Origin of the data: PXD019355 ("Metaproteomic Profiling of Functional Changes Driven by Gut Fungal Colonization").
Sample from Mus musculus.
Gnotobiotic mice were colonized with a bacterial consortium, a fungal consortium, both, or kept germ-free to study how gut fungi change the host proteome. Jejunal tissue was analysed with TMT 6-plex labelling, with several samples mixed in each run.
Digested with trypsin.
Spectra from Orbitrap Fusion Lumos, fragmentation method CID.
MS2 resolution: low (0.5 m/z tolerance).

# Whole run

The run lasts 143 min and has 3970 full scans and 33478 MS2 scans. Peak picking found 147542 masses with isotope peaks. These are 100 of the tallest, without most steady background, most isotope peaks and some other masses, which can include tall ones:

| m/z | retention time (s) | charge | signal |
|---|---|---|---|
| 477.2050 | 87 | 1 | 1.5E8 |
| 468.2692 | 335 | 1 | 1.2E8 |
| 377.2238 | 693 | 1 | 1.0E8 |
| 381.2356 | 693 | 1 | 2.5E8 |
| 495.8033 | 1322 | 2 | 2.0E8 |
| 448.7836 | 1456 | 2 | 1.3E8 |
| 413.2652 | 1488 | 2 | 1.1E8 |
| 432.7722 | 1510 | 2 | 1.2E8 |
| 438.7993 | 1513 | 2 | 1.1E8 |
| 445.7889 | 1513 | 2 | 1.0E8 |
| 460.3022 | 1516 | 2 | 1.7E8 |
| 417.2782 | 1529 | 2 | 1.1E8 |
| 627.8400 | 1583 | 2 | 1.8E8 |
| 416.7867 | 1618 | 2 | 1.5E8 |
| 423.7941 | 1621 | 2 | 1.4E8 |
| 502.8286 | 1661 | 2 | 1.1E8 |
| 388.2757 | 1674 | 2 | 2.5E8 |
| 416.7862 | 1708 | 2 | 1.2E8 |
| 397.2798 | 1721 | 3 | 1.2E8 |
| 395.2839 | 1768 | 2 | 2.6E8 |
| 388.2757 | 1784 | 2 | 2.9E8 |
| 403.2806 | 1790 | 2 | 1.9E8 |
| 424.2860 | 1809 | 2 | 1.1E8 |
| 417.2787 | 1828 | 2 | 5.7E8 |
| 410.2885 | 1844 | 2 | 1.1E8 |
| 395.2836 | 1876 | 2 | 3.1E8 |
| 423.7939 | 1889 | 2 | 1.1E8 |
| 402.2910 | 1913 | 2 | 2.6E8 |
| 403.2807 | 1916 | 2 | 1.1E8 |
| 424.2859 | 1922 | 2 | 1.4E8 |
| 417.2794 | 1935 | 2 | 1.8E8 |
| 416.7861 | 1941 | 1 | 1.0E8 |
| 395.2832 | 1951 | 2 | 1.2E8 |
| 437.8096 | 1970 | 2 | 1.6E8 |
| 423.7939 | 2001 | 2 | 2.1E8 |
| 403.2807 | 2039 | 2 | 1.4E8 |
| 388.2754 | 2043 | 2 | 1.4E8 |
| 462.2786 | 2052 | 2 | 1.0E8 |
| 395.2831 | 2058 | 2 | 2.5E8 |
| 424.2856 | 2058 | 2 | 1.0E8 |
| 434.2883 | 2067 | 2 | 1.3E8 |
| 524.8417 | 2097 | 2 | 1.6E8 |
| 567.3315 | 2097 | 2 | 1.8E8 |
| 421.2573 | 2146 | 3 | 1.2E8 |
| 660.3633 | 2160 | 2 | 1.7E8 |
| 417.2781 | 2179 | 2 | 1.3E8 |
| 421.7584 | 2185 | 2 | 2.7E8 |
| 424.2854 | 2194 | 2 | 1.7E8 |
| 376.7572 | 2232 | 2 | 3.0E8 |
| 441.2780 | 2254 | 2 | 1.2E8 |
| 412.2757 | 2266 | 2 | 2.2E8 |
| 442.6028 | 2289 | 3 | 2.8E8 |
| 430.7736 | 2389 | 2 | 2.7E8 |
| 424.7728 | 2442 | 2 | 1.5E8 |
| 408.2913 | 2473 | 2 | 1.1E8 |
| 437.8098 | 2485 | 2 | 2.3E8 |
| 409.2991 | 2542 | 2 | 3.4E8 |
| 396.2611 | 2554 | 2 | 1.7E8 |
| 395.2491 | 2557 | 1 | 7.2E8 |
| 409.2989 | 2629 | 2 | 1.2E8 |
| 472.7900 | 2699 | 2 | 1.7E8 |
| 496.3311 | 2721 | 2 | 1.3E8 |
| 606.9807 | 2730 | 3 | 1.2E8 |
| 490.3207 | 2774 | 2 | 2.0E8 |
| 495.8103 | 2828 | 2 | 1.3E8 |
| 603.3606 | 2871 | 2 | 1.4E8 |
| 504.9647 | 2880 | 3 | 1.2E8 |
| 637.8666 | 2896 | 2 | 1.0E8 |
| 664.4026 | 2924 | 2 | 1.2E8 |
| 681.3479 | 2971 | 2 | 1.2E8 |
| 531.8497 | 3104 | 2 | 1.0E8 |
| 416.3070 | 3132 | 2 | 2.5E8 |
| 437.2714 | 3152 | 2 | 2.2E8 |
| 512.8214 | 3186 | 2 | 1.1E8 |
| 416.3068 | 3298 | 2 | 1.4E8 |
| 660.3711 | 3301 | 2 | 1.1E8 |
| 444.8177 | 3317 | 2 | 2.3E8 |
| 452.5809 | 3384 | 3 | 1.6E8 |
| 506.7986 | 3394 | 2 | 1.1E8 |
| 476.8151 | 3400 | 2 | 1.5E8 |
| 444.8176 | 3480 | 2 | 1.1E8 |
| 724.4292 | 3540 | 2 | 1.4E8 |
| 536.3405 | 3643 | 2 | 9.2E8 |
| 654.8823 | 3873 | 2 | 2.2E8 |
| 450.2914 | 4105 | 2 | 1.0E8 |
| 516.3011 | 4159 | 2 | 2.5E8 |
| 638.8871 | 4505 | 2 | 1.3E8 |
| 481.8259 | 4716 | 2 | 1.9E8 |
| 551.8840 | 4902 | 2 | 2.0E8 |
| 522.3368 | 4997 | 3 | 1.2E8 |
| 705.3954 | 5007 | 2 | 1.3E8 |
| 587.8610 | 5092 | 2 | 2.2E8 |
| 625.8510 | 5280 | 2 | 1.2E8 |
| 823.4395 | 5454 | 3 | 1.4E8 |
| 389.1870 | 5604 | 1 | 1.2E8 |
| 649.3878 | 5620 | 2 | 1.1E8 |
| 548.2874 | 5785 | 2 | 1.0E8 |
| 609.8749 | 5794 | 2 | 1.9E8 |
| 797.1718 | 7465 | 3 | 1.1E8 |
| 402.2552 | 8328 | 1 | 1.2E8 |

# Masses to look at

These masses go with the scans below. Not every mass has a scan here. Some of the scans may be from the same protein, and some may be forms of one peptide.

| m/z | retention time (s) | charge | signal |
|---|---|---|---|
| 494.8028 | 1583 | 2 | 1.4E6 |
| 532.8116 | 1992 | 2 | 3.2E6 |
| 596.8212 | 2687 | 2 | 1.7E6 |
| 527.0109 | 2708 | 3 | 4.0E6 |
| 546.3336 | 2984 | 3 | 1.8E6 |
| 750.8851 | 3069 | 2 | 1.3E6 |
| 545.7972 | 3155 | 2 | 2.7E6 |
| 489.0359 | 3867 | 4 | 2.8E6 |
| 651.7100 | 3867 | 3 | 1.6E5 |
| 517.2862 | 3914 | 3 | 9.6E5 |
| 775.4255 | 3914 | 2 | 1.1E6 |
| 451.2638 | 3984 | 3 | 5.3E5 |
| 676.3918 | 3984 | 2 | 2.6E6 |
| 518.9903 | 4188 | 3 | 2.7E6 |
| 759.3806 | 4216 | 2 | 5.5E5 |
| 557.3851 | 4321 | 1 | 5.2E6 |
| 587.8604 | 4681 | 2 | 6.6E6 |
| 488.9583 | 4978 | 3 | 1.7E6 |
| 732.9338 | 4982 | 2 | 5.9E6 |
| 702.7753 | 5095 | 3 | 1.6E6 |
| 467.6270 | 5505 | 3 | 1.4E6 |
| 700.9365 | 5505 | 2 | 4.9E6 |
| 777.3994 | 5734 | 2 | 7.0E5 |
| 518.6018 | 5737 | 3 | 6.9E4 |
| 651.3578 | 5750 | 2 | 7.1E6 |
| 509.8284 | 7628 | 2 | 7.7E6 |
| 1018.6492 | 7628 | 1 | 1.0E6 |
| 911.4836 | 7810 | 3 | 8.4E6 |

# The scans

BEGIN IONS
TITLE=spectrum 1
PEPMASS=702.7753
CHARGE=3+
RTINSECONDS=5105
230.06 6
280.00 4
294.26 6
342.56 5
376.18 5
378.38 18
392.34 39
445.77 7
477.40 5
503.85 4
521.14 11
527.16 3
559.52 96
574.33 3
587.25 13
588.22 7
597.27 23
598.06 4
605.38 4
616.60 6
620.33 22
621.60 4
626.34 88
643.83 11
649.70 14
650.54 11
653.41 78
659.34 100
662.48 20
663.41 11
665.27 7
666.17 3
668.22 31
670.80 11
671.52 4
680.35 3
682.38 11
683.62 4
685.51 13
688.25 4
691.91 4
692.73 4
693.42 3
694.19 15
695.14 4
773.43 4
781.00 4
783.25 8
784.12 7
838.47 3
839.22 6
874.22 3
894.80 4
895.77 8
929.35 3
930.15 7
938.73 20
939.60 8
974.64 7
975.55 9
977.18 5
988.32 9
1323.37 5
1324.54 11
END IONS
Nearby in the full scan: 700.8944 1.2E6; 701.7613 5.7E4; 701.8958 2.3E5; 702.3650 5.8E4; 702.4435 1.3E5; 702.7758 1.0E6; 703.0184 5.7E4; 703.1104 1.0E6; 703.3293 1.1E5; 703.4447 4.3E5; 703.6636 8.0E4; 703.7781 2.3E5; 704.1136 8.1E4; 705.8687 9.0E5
Fragment matches:
294.26	b1^2
392.34	b3^2
521.14	b8^3
559.52	a1 or b9^3
587.25	b1
597.27	b10^3
626.34	b11^3
653.41	y10-H2O^2 or b12-H2O^3
659.34	b12^3 or b6-H2O^2
662.48	y10^2
668.22	b6^2
781.00	b8^2
838.47	b9^2
938.73	b11^2
988.32	b12^2
Suggested sequence: [TMT6plex]-K[TMT6plex]PVPPK[TMT6plex]PEDLSVI
Confidence in the match: 99%

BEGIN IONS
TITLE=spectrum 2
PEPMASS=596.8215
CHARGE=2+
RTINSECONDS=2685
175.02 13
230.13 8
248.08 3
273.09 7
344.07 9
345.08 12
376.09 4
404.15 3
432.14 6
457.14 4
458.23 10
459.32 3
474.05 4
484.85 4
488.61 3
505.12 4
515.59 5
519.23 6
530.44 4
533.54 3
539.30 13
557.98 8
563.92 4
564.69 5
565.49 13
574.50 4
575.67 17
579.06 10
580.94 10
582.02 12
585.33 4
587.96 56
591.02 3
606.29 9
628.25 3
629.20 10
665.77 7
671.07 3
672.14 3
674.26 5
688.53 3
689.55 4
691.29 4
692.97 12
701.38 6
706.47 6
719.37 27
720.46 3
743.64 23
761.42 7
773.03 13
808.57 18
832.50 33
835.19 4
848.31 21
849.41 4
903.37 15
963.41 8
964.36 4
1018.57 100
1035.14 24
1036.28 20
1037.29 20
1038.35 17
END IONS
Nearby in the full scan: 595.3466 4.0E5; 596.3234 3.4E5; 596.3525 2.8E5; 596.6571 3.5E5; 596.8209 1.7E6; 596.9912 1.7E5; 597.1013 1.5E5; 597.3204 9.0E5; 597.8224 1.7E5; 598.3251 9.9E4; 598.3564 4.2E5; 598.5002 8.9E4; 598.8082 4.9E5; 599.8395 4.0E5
Fragment matches:
175.02	y1
273.09	y2-NH3
344.07	y3-NH3
345.08	b1
404.15	a2
432.14	b2
457.14	y4-NH3
519.23	b3
587.96	parent-H2O^2
606.29	b4
674.26	y6
691.29	a5
701.38	b5-H2O
719.37	b5
720.46	b5 13C
761.42	y7
832.50	b6
848.31	y8
849.41	y8 13C
903.37	b7
1018.57	b8
Suggested sequence: [TMT6plex]-DSSSILADR
Confidence in the match: 99%

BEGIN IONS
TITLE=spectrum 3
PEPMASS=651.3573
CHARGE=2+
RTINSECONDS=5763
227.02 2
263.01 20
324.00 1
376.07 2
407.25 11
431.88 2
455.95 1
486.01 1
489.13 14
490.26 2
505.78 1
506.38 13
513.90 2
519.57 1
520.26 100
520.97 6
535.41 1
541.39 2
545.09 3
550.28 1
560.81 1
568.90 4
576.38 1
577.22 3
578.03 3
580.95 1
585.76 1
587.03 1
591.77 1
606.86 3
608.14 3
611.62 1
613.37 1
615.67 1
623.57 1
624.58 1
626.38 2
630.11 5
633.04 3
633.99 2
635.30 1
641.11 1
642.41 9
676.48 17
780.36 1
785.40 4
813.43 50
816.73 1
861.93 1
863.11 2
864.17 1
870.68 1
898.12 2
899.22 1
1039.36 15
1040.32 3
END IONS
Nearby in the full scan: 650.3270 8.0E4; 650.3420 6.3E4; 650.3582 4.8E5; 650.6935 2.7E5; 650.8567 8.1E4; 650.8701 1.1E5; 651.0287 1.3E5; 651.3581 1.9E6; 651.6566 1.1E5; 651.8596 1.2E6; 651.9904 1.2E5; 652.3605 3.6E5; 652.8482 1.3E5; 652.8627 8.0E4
Fragment matches:
263.01	y2
407.25	b5^2
489.13	y4
490.26	y4 13C
520.26	b7^2
568.90	b8^2
577.22	b3
608.14	y5-H2O
626.38	y5
642.41	parent-H2O^2
676.48	b4
785.40	a5
813.43	b5
1039.36	b7
1040.32	b7 13C
Suggested sequence: [TMT6plex]-SIFVHPEPF
Confidence in the match: 98%

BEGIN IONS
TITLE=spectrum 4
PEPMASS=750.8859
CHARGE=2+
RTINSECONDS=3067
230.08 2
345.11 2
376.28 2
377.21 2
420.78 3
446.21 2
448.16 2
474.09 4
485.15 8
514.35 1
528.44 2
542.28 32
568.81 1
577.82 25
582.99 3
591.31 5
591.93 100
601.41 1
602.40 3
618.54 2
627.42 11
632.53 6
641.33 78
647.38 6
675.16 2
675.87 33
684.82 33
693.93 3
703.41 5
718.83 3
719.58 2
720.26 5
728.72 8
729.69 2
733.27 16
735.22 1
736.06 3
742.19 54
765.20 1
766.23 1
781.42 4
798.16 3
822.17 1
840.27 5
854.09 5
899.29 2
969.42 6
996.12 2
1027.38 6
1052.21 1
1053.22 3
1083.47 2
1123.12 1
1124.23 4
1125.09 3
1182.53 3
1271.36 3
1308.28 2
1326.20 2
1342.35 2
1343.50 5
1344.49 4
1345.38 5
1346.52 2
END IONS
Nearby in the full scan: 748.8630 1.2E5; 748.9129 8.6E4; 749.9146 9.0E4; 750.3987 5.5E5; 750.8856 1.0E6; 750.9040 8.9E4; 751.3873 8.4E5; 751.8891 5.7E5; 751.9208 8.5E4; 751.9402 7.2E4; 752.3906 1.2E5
Fragment matches:
542.28	b8^2
591.93	b9^2
602.40	b4
641.33	b10^2
675.87	b11-H2O^2
684.82	b11^2
703.41	b5
742.19	parent-H2O^2
781.42	y7-NH3
798.16	y7
840.27	b6
969.42	b7
1083.47	b8
1182.53	b9
Suggested sequence: [TMT6plex]-GAMLTHENVVSN
Confidence in the match: 99%

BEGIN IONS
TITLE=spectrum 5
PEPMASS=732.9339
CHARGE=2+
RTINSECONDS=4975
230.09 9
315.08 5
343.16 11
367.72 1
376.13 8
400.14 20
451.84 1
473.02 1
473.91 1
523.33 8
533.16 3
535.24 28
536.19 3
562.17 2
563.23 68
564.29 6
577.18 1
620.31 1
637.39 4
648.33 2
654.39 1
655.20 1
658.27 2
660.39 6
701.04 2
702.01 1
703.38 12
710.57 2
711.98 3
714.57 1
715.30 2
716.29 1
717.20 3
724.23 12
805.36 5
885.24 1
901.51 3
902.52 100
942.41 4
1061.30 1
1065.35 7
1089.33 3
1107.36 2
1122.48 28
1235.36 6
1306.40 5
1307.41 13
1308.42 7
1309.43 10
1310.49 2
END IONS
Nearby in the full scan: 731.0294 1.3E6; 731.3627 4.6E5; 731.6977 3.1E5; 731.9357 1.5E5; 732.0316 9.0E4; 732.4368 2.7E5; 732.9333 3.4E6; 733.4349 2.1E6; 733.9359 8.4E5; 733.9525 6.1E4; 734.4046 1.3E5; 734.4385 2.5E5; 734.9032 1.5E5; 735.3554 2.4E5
Fragment matches:
315.08	a1
343.16	b1
376.13	y1
400.14	b2
523.33	y2
533.16	y7^2
535.24	a3
563.23	b3
564.29	b3 13C
637.39	y3
660.39	b4
703.38	a5
805.36	y5
902.52	y6
942.41	b7
1065.35	y7
1122.48	y8
Suggested sequence: [TMT6plex]-IGYPAPNFK[TMT6plex]
Confidence in the match: 99%

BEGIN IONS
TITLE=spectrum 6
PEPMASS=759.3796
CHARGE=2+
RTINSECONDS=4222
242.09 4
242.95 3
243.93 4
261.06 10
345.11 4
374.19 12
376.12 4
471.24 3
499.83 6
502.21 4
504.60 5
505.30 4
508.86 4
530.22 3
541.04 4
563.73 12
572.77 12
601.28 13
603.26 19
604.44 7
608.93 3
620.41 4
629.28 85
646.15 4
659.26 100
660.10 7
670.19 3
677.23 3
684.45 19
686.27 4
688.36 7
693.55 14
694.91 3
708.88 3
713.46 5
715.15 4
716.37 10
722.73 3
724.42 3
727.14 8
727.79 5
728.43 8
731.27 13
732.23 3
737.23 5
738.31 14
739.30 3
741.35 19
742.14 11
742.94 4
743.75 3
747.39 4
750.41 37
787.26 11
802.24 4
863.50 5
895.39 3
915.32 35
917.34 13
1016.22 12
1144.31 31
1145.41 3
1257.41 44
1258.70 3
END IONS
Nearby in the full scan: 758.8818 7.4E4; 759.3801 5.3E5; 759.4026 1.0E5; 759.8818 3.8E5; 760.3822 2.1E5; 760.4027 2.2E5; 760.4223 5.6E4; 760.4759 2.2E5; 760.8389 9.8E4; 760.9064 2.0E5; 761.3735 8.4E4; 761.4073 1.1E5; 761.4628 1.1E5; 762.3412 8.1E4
Fragment matches:
243.93	y2-NH3
261.06	y2
374.19	y3
530.22	b2
601.28	b3
603.26	y5
604.44	y5 13C
688.36	a4
716.37	b4
731.27	y6
732.23	y6 13C
750.41	parent-H2O^2
787.26	b5
802.24	y7
915.32	b6
917.34	y8
1144.31	b8
1145.41	b8 13C
1257.41	b9
Suggested sequence: [TMT6plex]-NWADAQTQIQN
Confidence in the match: 99%

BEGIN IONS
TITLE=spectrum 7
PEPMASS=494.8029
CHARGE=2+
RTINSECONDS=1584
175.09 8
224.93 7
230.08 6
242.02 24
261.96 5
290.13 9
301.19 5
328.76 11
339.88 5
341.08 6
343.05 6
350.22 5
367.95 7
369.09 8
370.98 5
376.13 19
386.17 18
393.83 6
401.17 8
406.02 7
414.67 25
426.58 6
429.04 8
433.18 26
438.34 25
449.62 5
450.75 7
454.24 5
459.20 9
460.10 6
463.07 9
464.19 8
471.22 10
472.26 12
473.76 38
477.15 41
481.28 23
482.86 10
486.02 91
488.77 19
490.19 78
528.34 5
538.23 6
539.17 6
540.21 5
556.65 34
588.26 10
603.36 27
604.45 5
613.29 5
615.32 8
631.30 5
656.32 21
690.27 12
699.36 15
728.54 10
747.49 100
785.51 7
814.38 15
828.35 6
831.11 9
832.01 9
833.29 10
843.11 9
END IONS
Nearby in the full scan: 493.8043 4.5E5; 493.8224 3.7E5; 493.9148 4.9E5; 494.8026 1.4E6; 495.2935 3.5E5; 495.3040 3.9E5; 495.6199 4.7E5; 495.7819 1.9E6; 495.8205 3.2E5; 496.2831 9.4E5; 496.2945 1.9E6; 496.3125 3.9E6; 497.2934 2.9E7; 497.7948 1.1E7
Fragment matches:
224.93	b2-NH3
242.02	b2
367.95	b4-H2O
369.09	b4-NH3
376.13	y1
386.17	b4
433.18	y2
438.34	y7^2
472.26	y3-H2O
481.28	b5-H2O
486.02	parent-H2O^2
490.19	y3
538.23	b6-H2O
539.17	b6-NH3
603.36	y4
604.45	y4 13C
613.29	b7
690.27	y5
747.49	y6
Suggested sequence: IQGSLGGK[TMT6plex]
Confidence in the match: 99%

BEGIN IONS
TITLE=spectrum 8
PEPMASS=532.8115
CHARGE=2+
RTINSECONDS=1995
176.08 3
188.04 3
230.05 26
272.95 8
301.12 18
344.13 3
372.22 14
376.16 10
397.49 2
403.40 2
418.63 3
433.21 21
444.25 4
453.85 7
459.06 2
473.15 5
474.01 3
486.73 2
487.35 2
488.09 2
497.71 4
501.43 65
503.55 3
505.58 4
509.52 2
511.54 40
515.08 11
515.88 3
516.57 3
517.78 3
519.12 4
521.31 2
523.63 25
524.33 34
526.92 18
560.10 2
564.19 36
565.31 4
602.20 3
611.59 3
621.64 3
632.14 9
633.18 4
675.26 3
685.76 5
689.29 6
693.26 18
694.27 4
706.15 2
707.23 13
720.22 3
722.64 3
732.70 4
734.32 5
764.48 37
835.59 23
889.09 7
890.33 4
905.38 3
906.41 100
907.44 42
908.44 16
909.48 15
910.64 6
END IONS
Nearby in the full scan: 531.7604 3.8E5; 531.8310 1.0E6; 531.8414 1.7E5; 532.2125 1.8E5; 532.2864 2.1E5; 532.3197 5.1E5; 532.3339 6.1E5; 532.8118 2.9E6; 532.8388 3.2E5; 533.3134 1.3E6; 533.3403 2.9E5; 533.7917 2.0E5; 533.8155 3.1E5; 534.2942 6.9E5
Fragment matches:
272.95	a1
301.12	b1
344.13	a2
372.22	b2
523.63	parent-H2O^2
675.26	y5-H2O
693.26	y5
694.27	y5 13C
734.32	b5
764.48	y6
Suggested sequence: [TMT6plex]-AANFTRR
Confidence in the match: 98%

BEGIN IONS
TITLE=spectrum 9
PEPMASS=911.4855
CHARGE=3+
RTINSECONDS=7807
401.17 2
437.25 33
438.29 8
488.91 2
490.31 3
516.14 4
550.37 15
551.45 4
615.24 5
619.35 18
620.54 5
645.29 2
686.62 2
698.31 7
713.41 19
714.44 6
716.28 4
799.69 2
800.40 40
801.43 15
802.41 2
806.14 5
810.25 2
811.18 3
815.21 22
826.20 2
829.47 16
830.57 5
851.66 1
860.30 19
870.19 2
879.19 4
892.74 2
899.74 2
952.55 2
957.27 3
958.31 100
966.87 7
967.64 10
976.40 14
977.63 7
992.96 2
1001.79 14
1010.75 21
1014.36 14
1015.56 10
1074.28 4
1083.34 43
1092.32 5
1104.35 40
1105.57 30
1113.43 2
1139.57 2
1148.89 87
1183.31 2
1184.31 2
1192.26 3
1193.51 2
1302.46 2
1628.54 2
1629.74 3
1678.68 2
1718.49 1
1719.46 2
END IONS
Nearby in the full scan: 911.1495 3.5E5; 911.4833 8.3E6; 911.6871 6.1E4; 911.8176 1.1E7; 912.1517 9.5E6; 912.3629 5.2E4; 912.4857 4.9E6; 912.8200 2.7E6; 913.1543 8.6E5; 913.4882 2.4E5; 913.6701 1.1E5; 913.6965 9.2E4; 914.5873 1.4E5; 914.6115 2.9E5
Fragment matches:
437.25	y4
438.29	y4 13C
490.31	b2
550.37	y5
551.45	y5 13C
619.35	b3
620.54	b3 13C
698.31	b4-H2O
713.41	y6
714.44	y6 13C
800.40	y7
801.43	y7 13C
815.21	y15^2
829.47	b5
830.57	b5 13C
860.30	b13^2
879.19	y16^2
958.31	b15-H2O^2
966.87	b15^2
976.40	b6
1001.79	b16-H2O^2
1010.75	b16^2
1014.36	y9
1015.56	y9 13C
1083.34	b17-H2O^2
1092.32	b17^2
1139.57	b18-H2O^2
1148.89	b18^2
Suggested sequence: [TMT6plex]-FLEPIFQPTSDDVTISYLPLAH
Confidence in the match: 99%

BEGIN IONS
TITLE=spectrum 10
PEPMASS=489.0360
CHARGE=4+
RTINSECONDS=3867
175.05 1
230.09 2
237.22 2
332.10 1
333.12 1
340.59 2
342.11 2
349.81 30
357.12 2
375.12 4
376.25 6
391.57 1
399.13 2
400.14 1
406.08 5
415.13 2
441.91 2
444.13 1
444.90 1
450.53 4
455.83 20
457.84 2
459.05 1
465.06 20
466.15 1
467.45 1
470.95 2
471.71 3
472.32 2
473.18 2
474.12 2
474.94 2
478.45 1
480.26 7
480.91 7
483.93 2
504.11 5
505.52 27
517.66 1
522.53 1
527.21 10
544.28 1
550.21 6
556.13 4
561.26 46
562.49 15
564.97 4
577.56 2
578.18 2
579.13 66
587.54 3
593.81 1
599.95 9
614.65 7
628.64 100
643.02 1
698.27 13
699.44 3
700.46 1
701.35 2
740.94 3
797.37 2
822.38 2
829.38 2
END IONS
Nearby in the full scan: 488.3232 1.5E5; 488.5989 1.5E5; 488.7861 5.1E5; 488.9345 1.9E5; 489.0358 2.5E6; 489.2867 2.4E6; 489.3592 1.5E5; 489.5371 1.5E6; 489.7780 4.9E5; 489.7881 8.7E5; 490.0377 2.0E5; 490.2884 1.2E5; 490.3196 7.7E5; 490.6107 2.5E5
Fragment matches:
349.81	y6^2
375.12	y3
399.13	y7^2
455.83	b6^2
465.06	b10^3
504.11	y4
505.52	b7^2
527.21	b12^3
561.26	y5
579.13	b8^2
628.64	b9^2
698.27	y6
699.44	y6 13C
740.94	y13^2
Suggested sequence: [TMT6plex]-SRPVLQVFVHGESLR
Confidence in the match: 99%

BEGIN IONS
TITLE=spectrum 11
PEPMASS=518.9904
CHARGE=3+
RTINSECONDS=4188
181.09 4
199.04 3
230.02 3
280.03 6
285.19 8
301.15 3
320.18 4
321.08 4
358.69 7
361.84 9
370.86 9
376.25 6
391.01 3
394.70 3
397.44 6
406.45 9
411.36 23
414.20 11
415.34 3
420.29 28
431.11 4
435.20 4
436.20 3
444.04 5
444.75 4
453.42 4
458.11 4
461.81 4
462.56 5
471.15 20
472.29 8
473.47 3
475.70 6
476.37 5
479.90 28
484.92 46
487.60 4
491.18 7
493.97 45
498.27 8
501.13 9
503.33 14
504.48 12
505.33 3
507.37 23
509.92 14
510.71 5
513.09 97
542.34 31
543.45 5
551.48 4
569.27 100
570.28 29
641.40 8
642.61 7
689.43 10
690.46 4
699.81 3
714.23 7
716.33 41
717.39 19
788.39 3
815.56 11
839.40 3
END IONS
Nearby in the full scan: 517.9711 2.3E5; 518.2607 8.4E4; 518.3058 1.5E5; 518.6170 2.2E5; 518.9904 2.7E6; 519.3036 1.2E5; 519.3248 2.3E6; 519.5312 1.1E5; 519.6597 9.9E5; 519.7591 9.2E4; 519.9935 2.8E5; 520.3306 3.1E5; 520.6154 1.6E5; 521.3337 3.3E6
Fragment matches:
285.19	y5^2
320.18	b4^2
358.69	y6^2
370.86	b5^2
411.36	b6-H2O^2
420.29	b6^2
484.92	b7-H2O^2
493.97	b7^2
507.37	y9^2
513.09	parent-H2O^3
542.34	b3 or b8^2
569.27	y5
570.28	y5 13C
716.33	y6
717.39	y6 13C
815.56	y7
Suggested sequence: ALK[TMT6plex]PTVFPTVPR
Confidence in the match: 99%

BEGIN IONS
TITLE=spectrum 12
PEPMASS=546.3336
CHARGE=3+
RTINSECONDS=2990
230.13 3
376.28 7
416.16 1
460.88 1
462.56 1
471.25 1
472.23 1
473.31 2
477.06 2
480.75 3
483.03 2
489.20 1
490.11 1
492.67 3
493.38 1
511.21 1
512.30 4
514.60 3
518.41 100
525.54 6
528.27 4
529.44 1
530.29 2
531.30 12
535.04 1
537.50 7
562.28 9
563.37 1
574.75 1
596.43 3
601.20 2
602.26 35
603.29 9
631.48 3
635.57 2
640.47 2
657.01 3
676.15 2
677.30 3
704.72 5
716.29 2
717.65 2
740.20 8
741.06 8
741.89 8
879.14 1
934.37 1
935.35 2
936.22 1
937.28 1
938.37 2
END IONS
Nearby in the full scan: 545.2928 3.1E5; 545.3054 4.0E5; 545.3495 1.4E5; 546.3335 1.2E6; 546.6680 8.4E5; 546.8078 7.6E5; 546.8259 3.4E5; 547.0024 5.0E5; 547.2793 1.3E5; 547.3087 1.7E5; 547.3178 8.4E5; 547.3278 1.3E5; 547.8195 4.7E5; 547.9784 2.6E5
Fragment matches:
376.28	y1
518.41	b5^2
602.26	y3
603.29	y3 13C
631.48	b7^2
Suggested sequence: [TMT6plex]-GYLK[TMT6plex]DPEK[TMT6plex]
Confidence in the match: 75%
Alternatives: something else (25%)

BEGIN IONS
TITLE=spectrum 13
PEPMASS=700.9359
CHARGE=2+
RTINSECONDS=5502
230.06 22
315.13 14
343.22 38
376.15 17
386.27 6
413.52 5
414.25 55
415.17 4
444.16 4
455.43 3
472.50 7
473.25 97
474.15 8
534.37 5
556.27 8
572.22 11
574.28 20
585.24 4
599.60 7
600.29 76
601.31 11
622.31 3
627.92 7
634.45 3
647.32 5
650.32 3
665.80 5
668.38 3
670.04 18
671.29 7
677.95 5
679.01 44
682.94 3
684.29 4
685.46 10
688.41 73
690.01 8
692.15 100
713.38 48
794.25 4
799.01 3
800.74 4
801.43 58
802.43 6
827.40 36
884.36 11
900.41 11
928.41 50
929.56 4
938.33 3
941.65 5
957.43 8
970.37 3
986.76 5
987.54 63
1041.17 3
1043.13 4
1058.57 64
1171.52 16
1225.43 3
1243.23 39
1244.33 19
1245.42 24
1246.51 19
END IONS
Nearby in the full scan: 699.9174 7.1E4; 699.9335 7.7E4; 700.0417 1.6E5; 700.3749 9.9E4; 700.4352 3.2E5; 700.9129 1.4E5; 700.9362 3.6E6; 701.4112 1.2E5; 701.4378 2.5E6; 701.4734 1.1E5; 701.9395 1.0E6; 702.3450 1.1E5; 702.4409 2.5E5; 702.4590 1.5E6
Fragment matches:
315.13	a1
343.22	b1
376.15	y1
386.27	a2
414.25	b2
415.17	b2 13C
473.25	y2
474.15	y2 13C
556.27	y3-H2O
572.22	a3
574.28	y3
600.29	b3
601.31	b3 13C
685.46	a4
688.41	y4
692.15	parent-H2O^2
713.38	b4
801.43	y5
802.43	y5 13C
827.40	b5
900.41	a6
928.41	b6
929.56	b6 13C
987.54	y6
1058.57	y7
Suggested sequence: [TMT6plex]-LAWINTPK[TMT6plex]
Confidence in the match: 99%

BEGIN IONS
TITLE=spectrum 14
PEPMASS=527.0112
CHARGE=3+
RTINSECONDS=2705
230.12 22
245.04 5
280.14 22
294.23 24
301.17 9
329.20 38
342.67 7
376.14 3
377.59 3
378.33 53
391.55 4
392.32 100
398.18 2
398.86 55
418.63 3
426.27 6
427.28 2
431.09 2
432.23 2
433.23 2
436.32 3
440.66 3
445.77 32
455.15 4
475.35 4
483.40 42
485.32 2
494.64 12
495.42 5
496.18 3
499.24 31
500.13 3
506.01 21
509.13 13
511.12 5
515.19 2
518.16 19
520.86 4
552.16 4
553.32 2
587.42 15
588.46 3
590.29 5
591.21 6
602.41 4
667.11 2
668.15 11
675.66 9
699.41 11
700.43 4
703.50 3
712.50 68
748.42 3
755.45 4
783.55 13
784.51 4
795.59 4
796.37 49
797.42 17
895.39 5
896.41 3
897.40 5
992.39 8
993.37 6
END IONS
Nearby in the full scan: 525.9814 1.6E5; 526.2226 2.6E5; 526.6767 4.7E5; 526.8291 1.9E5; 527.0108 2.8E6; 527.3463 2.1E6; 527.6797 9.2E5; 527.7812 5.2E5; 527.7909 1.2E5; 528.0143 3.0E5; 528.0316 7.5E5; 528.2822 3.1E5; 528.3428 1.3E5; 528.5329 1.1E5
Relative to scan 1, this peptide measures about 527.29 Da lighter. Recurring here: that scan's b1, b1^2, b3^2 and b6^2. Shifted by that mass, divided by the ion's charge: that scan's y10^2 to 398.86 (y5^2 here).
Fragment matches:
245.04	y2
294.23	b1^2
392.32	b3^2
398.86	y5^2
445.77	b6^3
587.42	b1
588.46	b1 13C
602.41	y3
668.15	b6^2
699.41	y4
700.43	y4 13C
755.45	a3
783.55	b3
784.51	b3 13C
796.37	y5
797.42	y5 13C
Suggested sequence: [TMT6plex]-K[TMT6plex]PVPPK[TMT6plex]PE
Confidence in the match: 99%

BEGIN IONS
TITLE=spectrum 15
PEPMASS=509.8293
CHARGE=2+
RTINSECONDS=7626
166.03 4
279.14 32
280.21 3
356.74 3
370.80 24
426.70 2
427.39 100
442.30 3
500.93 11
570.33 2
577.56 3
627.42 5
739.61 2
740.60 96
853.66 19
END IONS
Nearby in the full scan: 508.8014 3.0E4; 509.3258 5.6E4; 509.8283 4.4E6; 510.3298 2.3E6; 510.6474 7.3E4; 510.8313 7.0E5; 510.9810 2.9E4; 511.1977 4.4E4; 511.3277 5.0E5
Fragment matches:
166.03	y1
279.14	y2
442.30	b2
500.93	parent-H2O^2
570.33	b3
627.42	b4
740.60	b5
853.66	b6
Suggested sequence: [TMT6plex]-LVQGILF
Confidence in the match: 99%

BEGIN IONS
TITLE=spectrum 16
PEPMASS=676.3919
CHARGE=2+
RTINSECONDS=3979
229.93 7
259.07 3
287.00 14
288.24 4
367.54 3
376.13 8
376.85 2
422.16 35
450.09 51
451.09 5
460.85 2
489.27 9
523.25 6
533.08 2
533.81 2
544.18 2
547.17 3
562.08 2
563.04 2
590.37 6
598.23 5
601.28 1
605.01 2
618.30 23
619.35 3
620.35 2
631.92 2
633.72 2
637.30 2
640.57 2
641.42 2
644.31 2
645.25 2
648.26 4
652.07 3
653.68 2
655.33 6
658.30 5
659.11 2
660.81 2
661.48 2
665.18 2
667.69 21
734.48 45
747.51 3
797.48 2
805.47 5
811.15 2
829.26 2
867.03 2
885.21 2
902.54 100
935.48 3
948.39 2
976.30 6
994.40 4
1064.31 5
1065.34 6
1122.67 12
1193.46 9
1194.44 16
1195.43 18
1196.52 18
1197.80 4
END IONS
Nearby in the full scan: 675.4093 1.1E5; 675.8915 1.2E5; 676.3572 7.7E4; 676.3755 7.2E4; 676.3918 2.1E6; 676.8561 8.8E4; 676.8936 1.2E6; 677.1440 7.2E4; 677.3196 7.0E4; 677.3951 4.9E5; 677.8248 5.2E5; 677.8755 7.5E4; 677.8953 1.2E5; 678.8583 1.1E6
Compared with scan 5, this peptide measures about 113.08 Da lighter. Recurring here: scan 5's y1, y2, y3, y5, y6 and y7. Shifted by that mass: that scan's b2 to 287.00 (b1 here), b3 to 450.09 (b2 here), b4 to 547.17 (b3 here).
Fragment matches:
259.07	a1
287.00	b1
376.13	y1
422.16	a2
450.09	b2
451.09	b2 13C
523.25	y2
547.17	b3
618.30	b4
637.30	y3
734.48	y4
805.47	y5
902.54	y6
948.39	a7
976.30	b7
1065.34	y7
Suggested sequence: [TMT6plex]-GYPAPNFK[TMT6plex]
Confidence in the match: 99%

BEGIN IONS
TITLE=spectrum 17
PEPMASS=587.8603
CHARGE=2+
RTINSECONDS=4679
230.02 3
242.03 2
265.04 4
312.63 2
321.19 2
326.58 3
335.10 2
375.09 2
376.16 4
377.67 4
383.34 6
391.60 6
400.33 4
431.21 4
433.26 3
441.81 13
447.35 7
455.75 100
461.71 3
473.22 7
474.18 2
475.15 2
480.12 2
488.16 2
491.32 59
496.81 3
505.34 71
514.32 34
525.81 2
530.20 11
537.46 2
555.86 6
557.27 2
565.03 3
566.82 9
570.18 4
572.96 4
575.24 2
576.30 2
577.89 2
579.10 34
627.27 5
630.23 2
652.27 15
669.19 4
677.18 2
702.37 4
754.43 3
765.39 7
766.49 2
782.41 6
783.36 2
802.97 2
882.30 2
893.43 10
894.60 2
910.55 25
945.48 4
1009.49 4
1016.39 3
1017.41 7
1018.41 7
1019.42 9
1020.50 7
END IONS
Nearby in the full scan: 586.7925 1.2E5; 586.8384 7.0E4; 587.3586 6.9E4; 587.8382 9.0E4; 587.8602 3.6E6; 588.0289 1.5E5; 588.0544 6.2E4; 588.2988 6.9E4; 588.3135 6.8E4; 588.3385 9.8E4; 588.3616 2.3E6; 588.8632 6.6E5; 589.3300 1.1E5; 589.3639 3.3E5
Fragment matches:
265.04	y2
375.09	y3-H2O
376.16	y3-NH3
455.75	b6^2
473.22	b2
474.18	b2 13C
505.34	b7^2
570.18	b3
579.10	parent-H2O^2
652.27	b4-NH3
702.37	y6
754.43	a5
765.39	b5-NH3
766.49	b5-NH3 13C
782.41	b5
783.36	b5 13C
893.43	b6-NH3
894.60	b6-NH3 13C
910.55	b6
1009.49	b7
Suggested sequence: [TMT6plex]-SRPVLQVF
Confidence in the match: 98%

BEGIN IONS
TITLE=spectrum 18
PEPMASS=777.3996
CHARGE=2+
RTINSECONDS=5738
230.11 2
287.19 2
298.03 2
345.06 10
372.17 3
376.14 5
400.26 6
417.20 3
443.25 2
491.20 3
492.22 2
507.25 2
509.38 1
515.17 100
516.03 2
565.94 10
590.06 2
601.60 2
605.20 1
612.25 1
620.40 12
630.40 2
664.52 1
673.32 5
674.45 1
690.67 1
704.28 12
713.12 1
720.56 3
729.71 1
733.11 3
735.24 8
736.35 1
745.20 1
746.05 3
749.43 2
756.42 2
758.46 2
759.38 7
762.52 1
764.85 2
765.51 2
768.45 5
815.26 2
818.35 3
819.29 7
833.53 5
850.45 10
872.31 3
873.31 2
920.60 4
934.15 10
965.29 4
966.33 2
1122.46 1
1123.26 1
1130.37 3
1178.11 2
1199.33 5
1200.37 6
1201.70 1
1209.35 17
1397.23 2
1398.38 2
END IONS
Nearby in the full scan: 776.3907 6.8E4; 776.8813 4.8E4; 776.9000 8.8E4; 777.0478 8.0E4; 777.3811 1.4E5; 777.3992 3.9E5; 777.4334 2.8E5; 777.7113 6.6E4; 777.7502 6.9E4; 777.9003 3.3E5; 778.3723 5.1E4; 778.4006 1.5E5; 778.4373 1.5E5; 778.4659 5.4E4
Fragment matches:
345.06	b1
376.14	y1
507.25	y2
620.40	y3
704.28	b4
735.24	y4
736.35	y4 13C
768.45	parent-H2O^2
819.29	b5
850.45	y5
934.15	b6
965.29	y6
966.33	y6 13C
1209.35	y8
Suggested sequence: [TMT6plex]-DPFDDDLMK[TMT6plex]
Confidence in the match: 99%

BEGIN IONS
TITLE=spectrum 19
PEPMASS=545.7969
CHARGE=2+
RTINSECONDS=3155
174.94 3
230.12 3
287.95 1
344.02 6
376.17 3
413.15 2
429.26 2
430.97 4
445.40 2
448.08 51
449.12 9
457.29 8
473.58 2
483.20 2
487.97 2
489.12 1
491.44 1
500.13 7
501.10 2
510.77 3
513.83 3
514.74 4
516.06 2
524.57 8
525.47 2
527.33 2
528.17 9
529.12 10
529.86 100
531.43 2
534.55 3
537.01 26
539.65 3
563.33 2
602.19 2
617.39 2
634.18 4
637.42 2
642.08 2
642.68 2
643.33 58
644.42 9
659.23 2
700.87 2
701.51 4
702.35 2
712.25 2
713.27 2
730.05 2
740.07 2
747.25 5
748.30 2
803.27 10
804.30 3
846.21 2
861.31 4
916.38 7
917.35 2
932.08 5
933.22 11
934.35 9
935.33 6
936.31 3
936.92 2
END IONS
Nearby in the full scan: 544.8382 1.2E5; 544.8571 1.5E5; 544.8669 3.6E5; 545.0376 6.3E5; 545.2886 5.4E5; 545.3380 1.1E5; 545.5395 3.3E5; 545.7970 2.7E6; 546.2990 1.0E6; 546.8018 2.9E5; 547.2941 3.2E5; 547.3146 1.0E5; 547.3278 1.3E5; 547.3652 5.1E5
Fragment matches:
174.94	y1
344.02	b1
448.08	y3
449.12	y3 13C
457.29	b2
500.13	a3
528.17	b3
537.01	parent-H2O^2
634.18	y5
643.33	b4
644.42	b4 13C
747.25	y6
748.30	y6 13C
803.27	b5
804.30	b5 13C
916.38	b6
917.35	b6 13C
Suggested sequence: [TMT6plex]-NLADC[Carbamidomethyl]LR
Confidence in the match: 98%

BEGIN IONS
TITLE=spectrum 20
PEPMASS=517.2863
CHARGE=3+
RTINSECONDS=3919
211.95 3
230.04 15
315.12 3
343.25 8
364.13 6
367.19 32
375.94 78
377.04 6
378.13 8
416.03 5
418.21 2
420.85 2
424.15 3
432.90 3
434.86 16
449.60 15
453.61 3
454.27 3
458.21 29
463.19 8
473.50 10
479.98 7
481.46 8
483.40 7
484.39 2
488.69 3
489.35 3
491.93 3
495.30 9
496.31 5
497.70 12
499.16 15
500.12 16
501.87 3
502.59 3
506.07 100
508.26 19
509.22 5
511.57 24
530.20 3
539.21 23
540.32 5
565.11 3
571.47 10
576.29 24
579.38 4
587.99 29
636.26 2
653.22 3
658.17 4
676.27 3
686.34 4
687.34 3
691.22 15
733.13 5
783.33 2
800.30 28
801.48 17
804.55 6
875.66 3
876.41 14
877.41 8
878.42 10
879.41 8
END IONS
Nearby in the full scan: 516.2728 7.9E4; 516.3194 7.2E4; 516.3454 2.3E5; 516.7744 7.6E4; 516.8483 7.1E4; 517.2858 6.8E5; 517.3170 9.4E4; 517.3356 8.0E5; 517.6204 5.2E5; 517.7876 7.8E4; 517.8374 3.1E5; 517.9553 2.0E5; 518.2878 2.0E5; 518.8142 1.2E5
Fragment matches:
367.19	y4-NH3^2 or y4-H2O^2
375.94	y4^2
449.60	b6^2
458.21	b2
506.07	b7^2
511.57	parent-H2O^3
539.21	y2
540.32	y2 13C
587.99	b8^2
636.26	y3-NH3
653.22	y3
686.34	b4
783.33	b5-NH3
800.30	b5
801.48	b5 13C
Suggested sequence: [TMT6plex]-PMIDNPNYK[TMT6plex]
Confidence in the match: 99%

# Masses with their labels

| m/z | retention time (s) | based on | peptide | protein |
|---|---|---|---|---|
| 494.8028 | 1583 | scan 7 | IQGSLGGK[TMT6plex] | Acsl5 |
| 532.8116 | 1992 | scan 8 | [TMT6plex]-AANFTRR | Psmb2 |
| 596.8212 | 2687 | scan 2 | [TMT6plex]-DSSSILADR | Sec23a (or a close relative) |
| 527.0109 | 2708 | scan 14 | [TMT6plex]-K[TMT6plex]PVPPK[TMT6plex]PE | Acsl5 (or a close relative) |
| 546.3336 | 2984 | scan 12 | [TMT6plex]-GYLK[TMT6plex]DPEK[TMT6plex] (uncertain) | Acsl5, if the peptide is right |
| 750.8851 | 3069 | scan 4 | [TMT6plex]-GAMLTHENVVSN | Acsl5 |
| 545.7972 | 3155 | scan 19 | [TMT6plex]-NLADC[Carbamidomethyl]LR | Psmb2 |
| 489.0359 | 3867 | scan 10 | [TMT6plex]-SRPVLQVFVHGESLR | Acsl5 |
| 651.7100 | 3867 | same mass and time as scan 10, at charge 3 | [TMT6plex]-SRPVLQVFVHGESLR | Acsl5 |
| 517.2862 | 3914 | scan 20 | [TMT6plex]-PMIDNPNYK[TMT6plex] | Canx |
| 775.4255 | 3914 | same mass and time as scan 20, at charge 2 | [TMT6plex]-PMIDNPNYK[TMT6plex] | Canx |
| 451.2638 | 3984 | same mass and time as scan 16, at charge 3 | [TMT6plex]-GYPAPNFK[TMT6plex] | Prdx1 |
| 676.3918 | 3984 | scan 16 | [TMT6plex]-GYPAPNFK[TMT6plex] | Prdx1 |
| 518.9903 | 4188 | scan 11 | ALK[TMT6plex]PTVFPTVPR | Acsl5 |
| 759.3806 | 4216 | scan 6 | [TMT6plex]-NWADAQTQIQN | Sec23a |
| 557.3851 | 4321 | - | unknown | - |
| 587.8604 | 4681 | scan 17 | [TMT6plex]-SRPVLQVF | Acsl5 |
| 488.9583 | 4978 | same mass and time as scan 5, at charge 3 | [TMT6plex]-IGYPAPNFK[TMT6plex] | Prdx1 |
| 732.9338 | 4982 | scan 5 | [TMT6plex]-IGYPAPNFK[TMT6plex] | Prdx1 |
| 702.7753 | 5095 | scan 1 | [TMT6plex]-K[TMT6plex]PVPPK[TMT6plex]PEDLSVI | Acsl5 |
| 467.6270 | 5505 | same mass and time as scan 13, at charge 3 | [TMT6plex]-LAWINTPK[TMT6plex] | Prdx1 |
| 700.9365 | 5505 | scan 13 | [TMT6plex]-LAWINTPK[TMT6plex] | Prdx1 |
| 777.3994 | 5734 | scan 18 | [TMT6plex]-DPFDDDLMK[TMT6plex] | Acsl5 |
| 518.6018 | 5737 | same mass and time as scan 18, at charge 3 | [TMT6plex]-DPFDDDLMK[TMT6plex] | Acsl5 |
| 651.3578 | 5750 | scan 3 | [TMT6plex]-SIFVHPEPF | Acsl5 |
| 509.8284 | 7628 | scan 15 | [TMT6plex]-LVQGILF | Acsl5 |
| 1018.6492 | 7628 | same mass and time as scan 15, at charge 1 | [TMT6plex]-LVQGILF | Acsl5 |
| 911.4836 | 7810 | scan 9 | [TMT6plex]-FLEPIFQPTSDDVTISYLPLAH | Acsl5 |

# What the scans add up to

- Scans 1, 3, 4, 7, 9, 10, 11, 14, 15, 17 and 18: 11 peptides of Long-chain-fatty-acid--CoA ligase 5 (Acsl5, Q8JZR0). These scans cover residues 213-221, 246-258, 270-281, 288-309, 314-320, 342-353, 405-412, 565-579 and 640-648 of its 683 residues. 1 of the peptides could also come from a close relative. Scan 12 may belong here too.
- Scans 2 and 6: 2 peptides of Protein transport protein Sec23A (Sec23a, Q01405). These scans cover residues 502-512 and 638-646 of its 765 residues. 1 of the peptides could also come from a close relative.
- Scans 5, 13 and 16: 3 peptides of Peroxiredoxin-1 (Prdx1, P35700). These scans cover residues 8-16 and 85-92 of its 199 residues.
- Scans 8 and 19: 2 peptides of Proteasome subunit beta type-2 (Psmb2, Q9R1P3). These scans cover residues 80-93 of its 201 residues.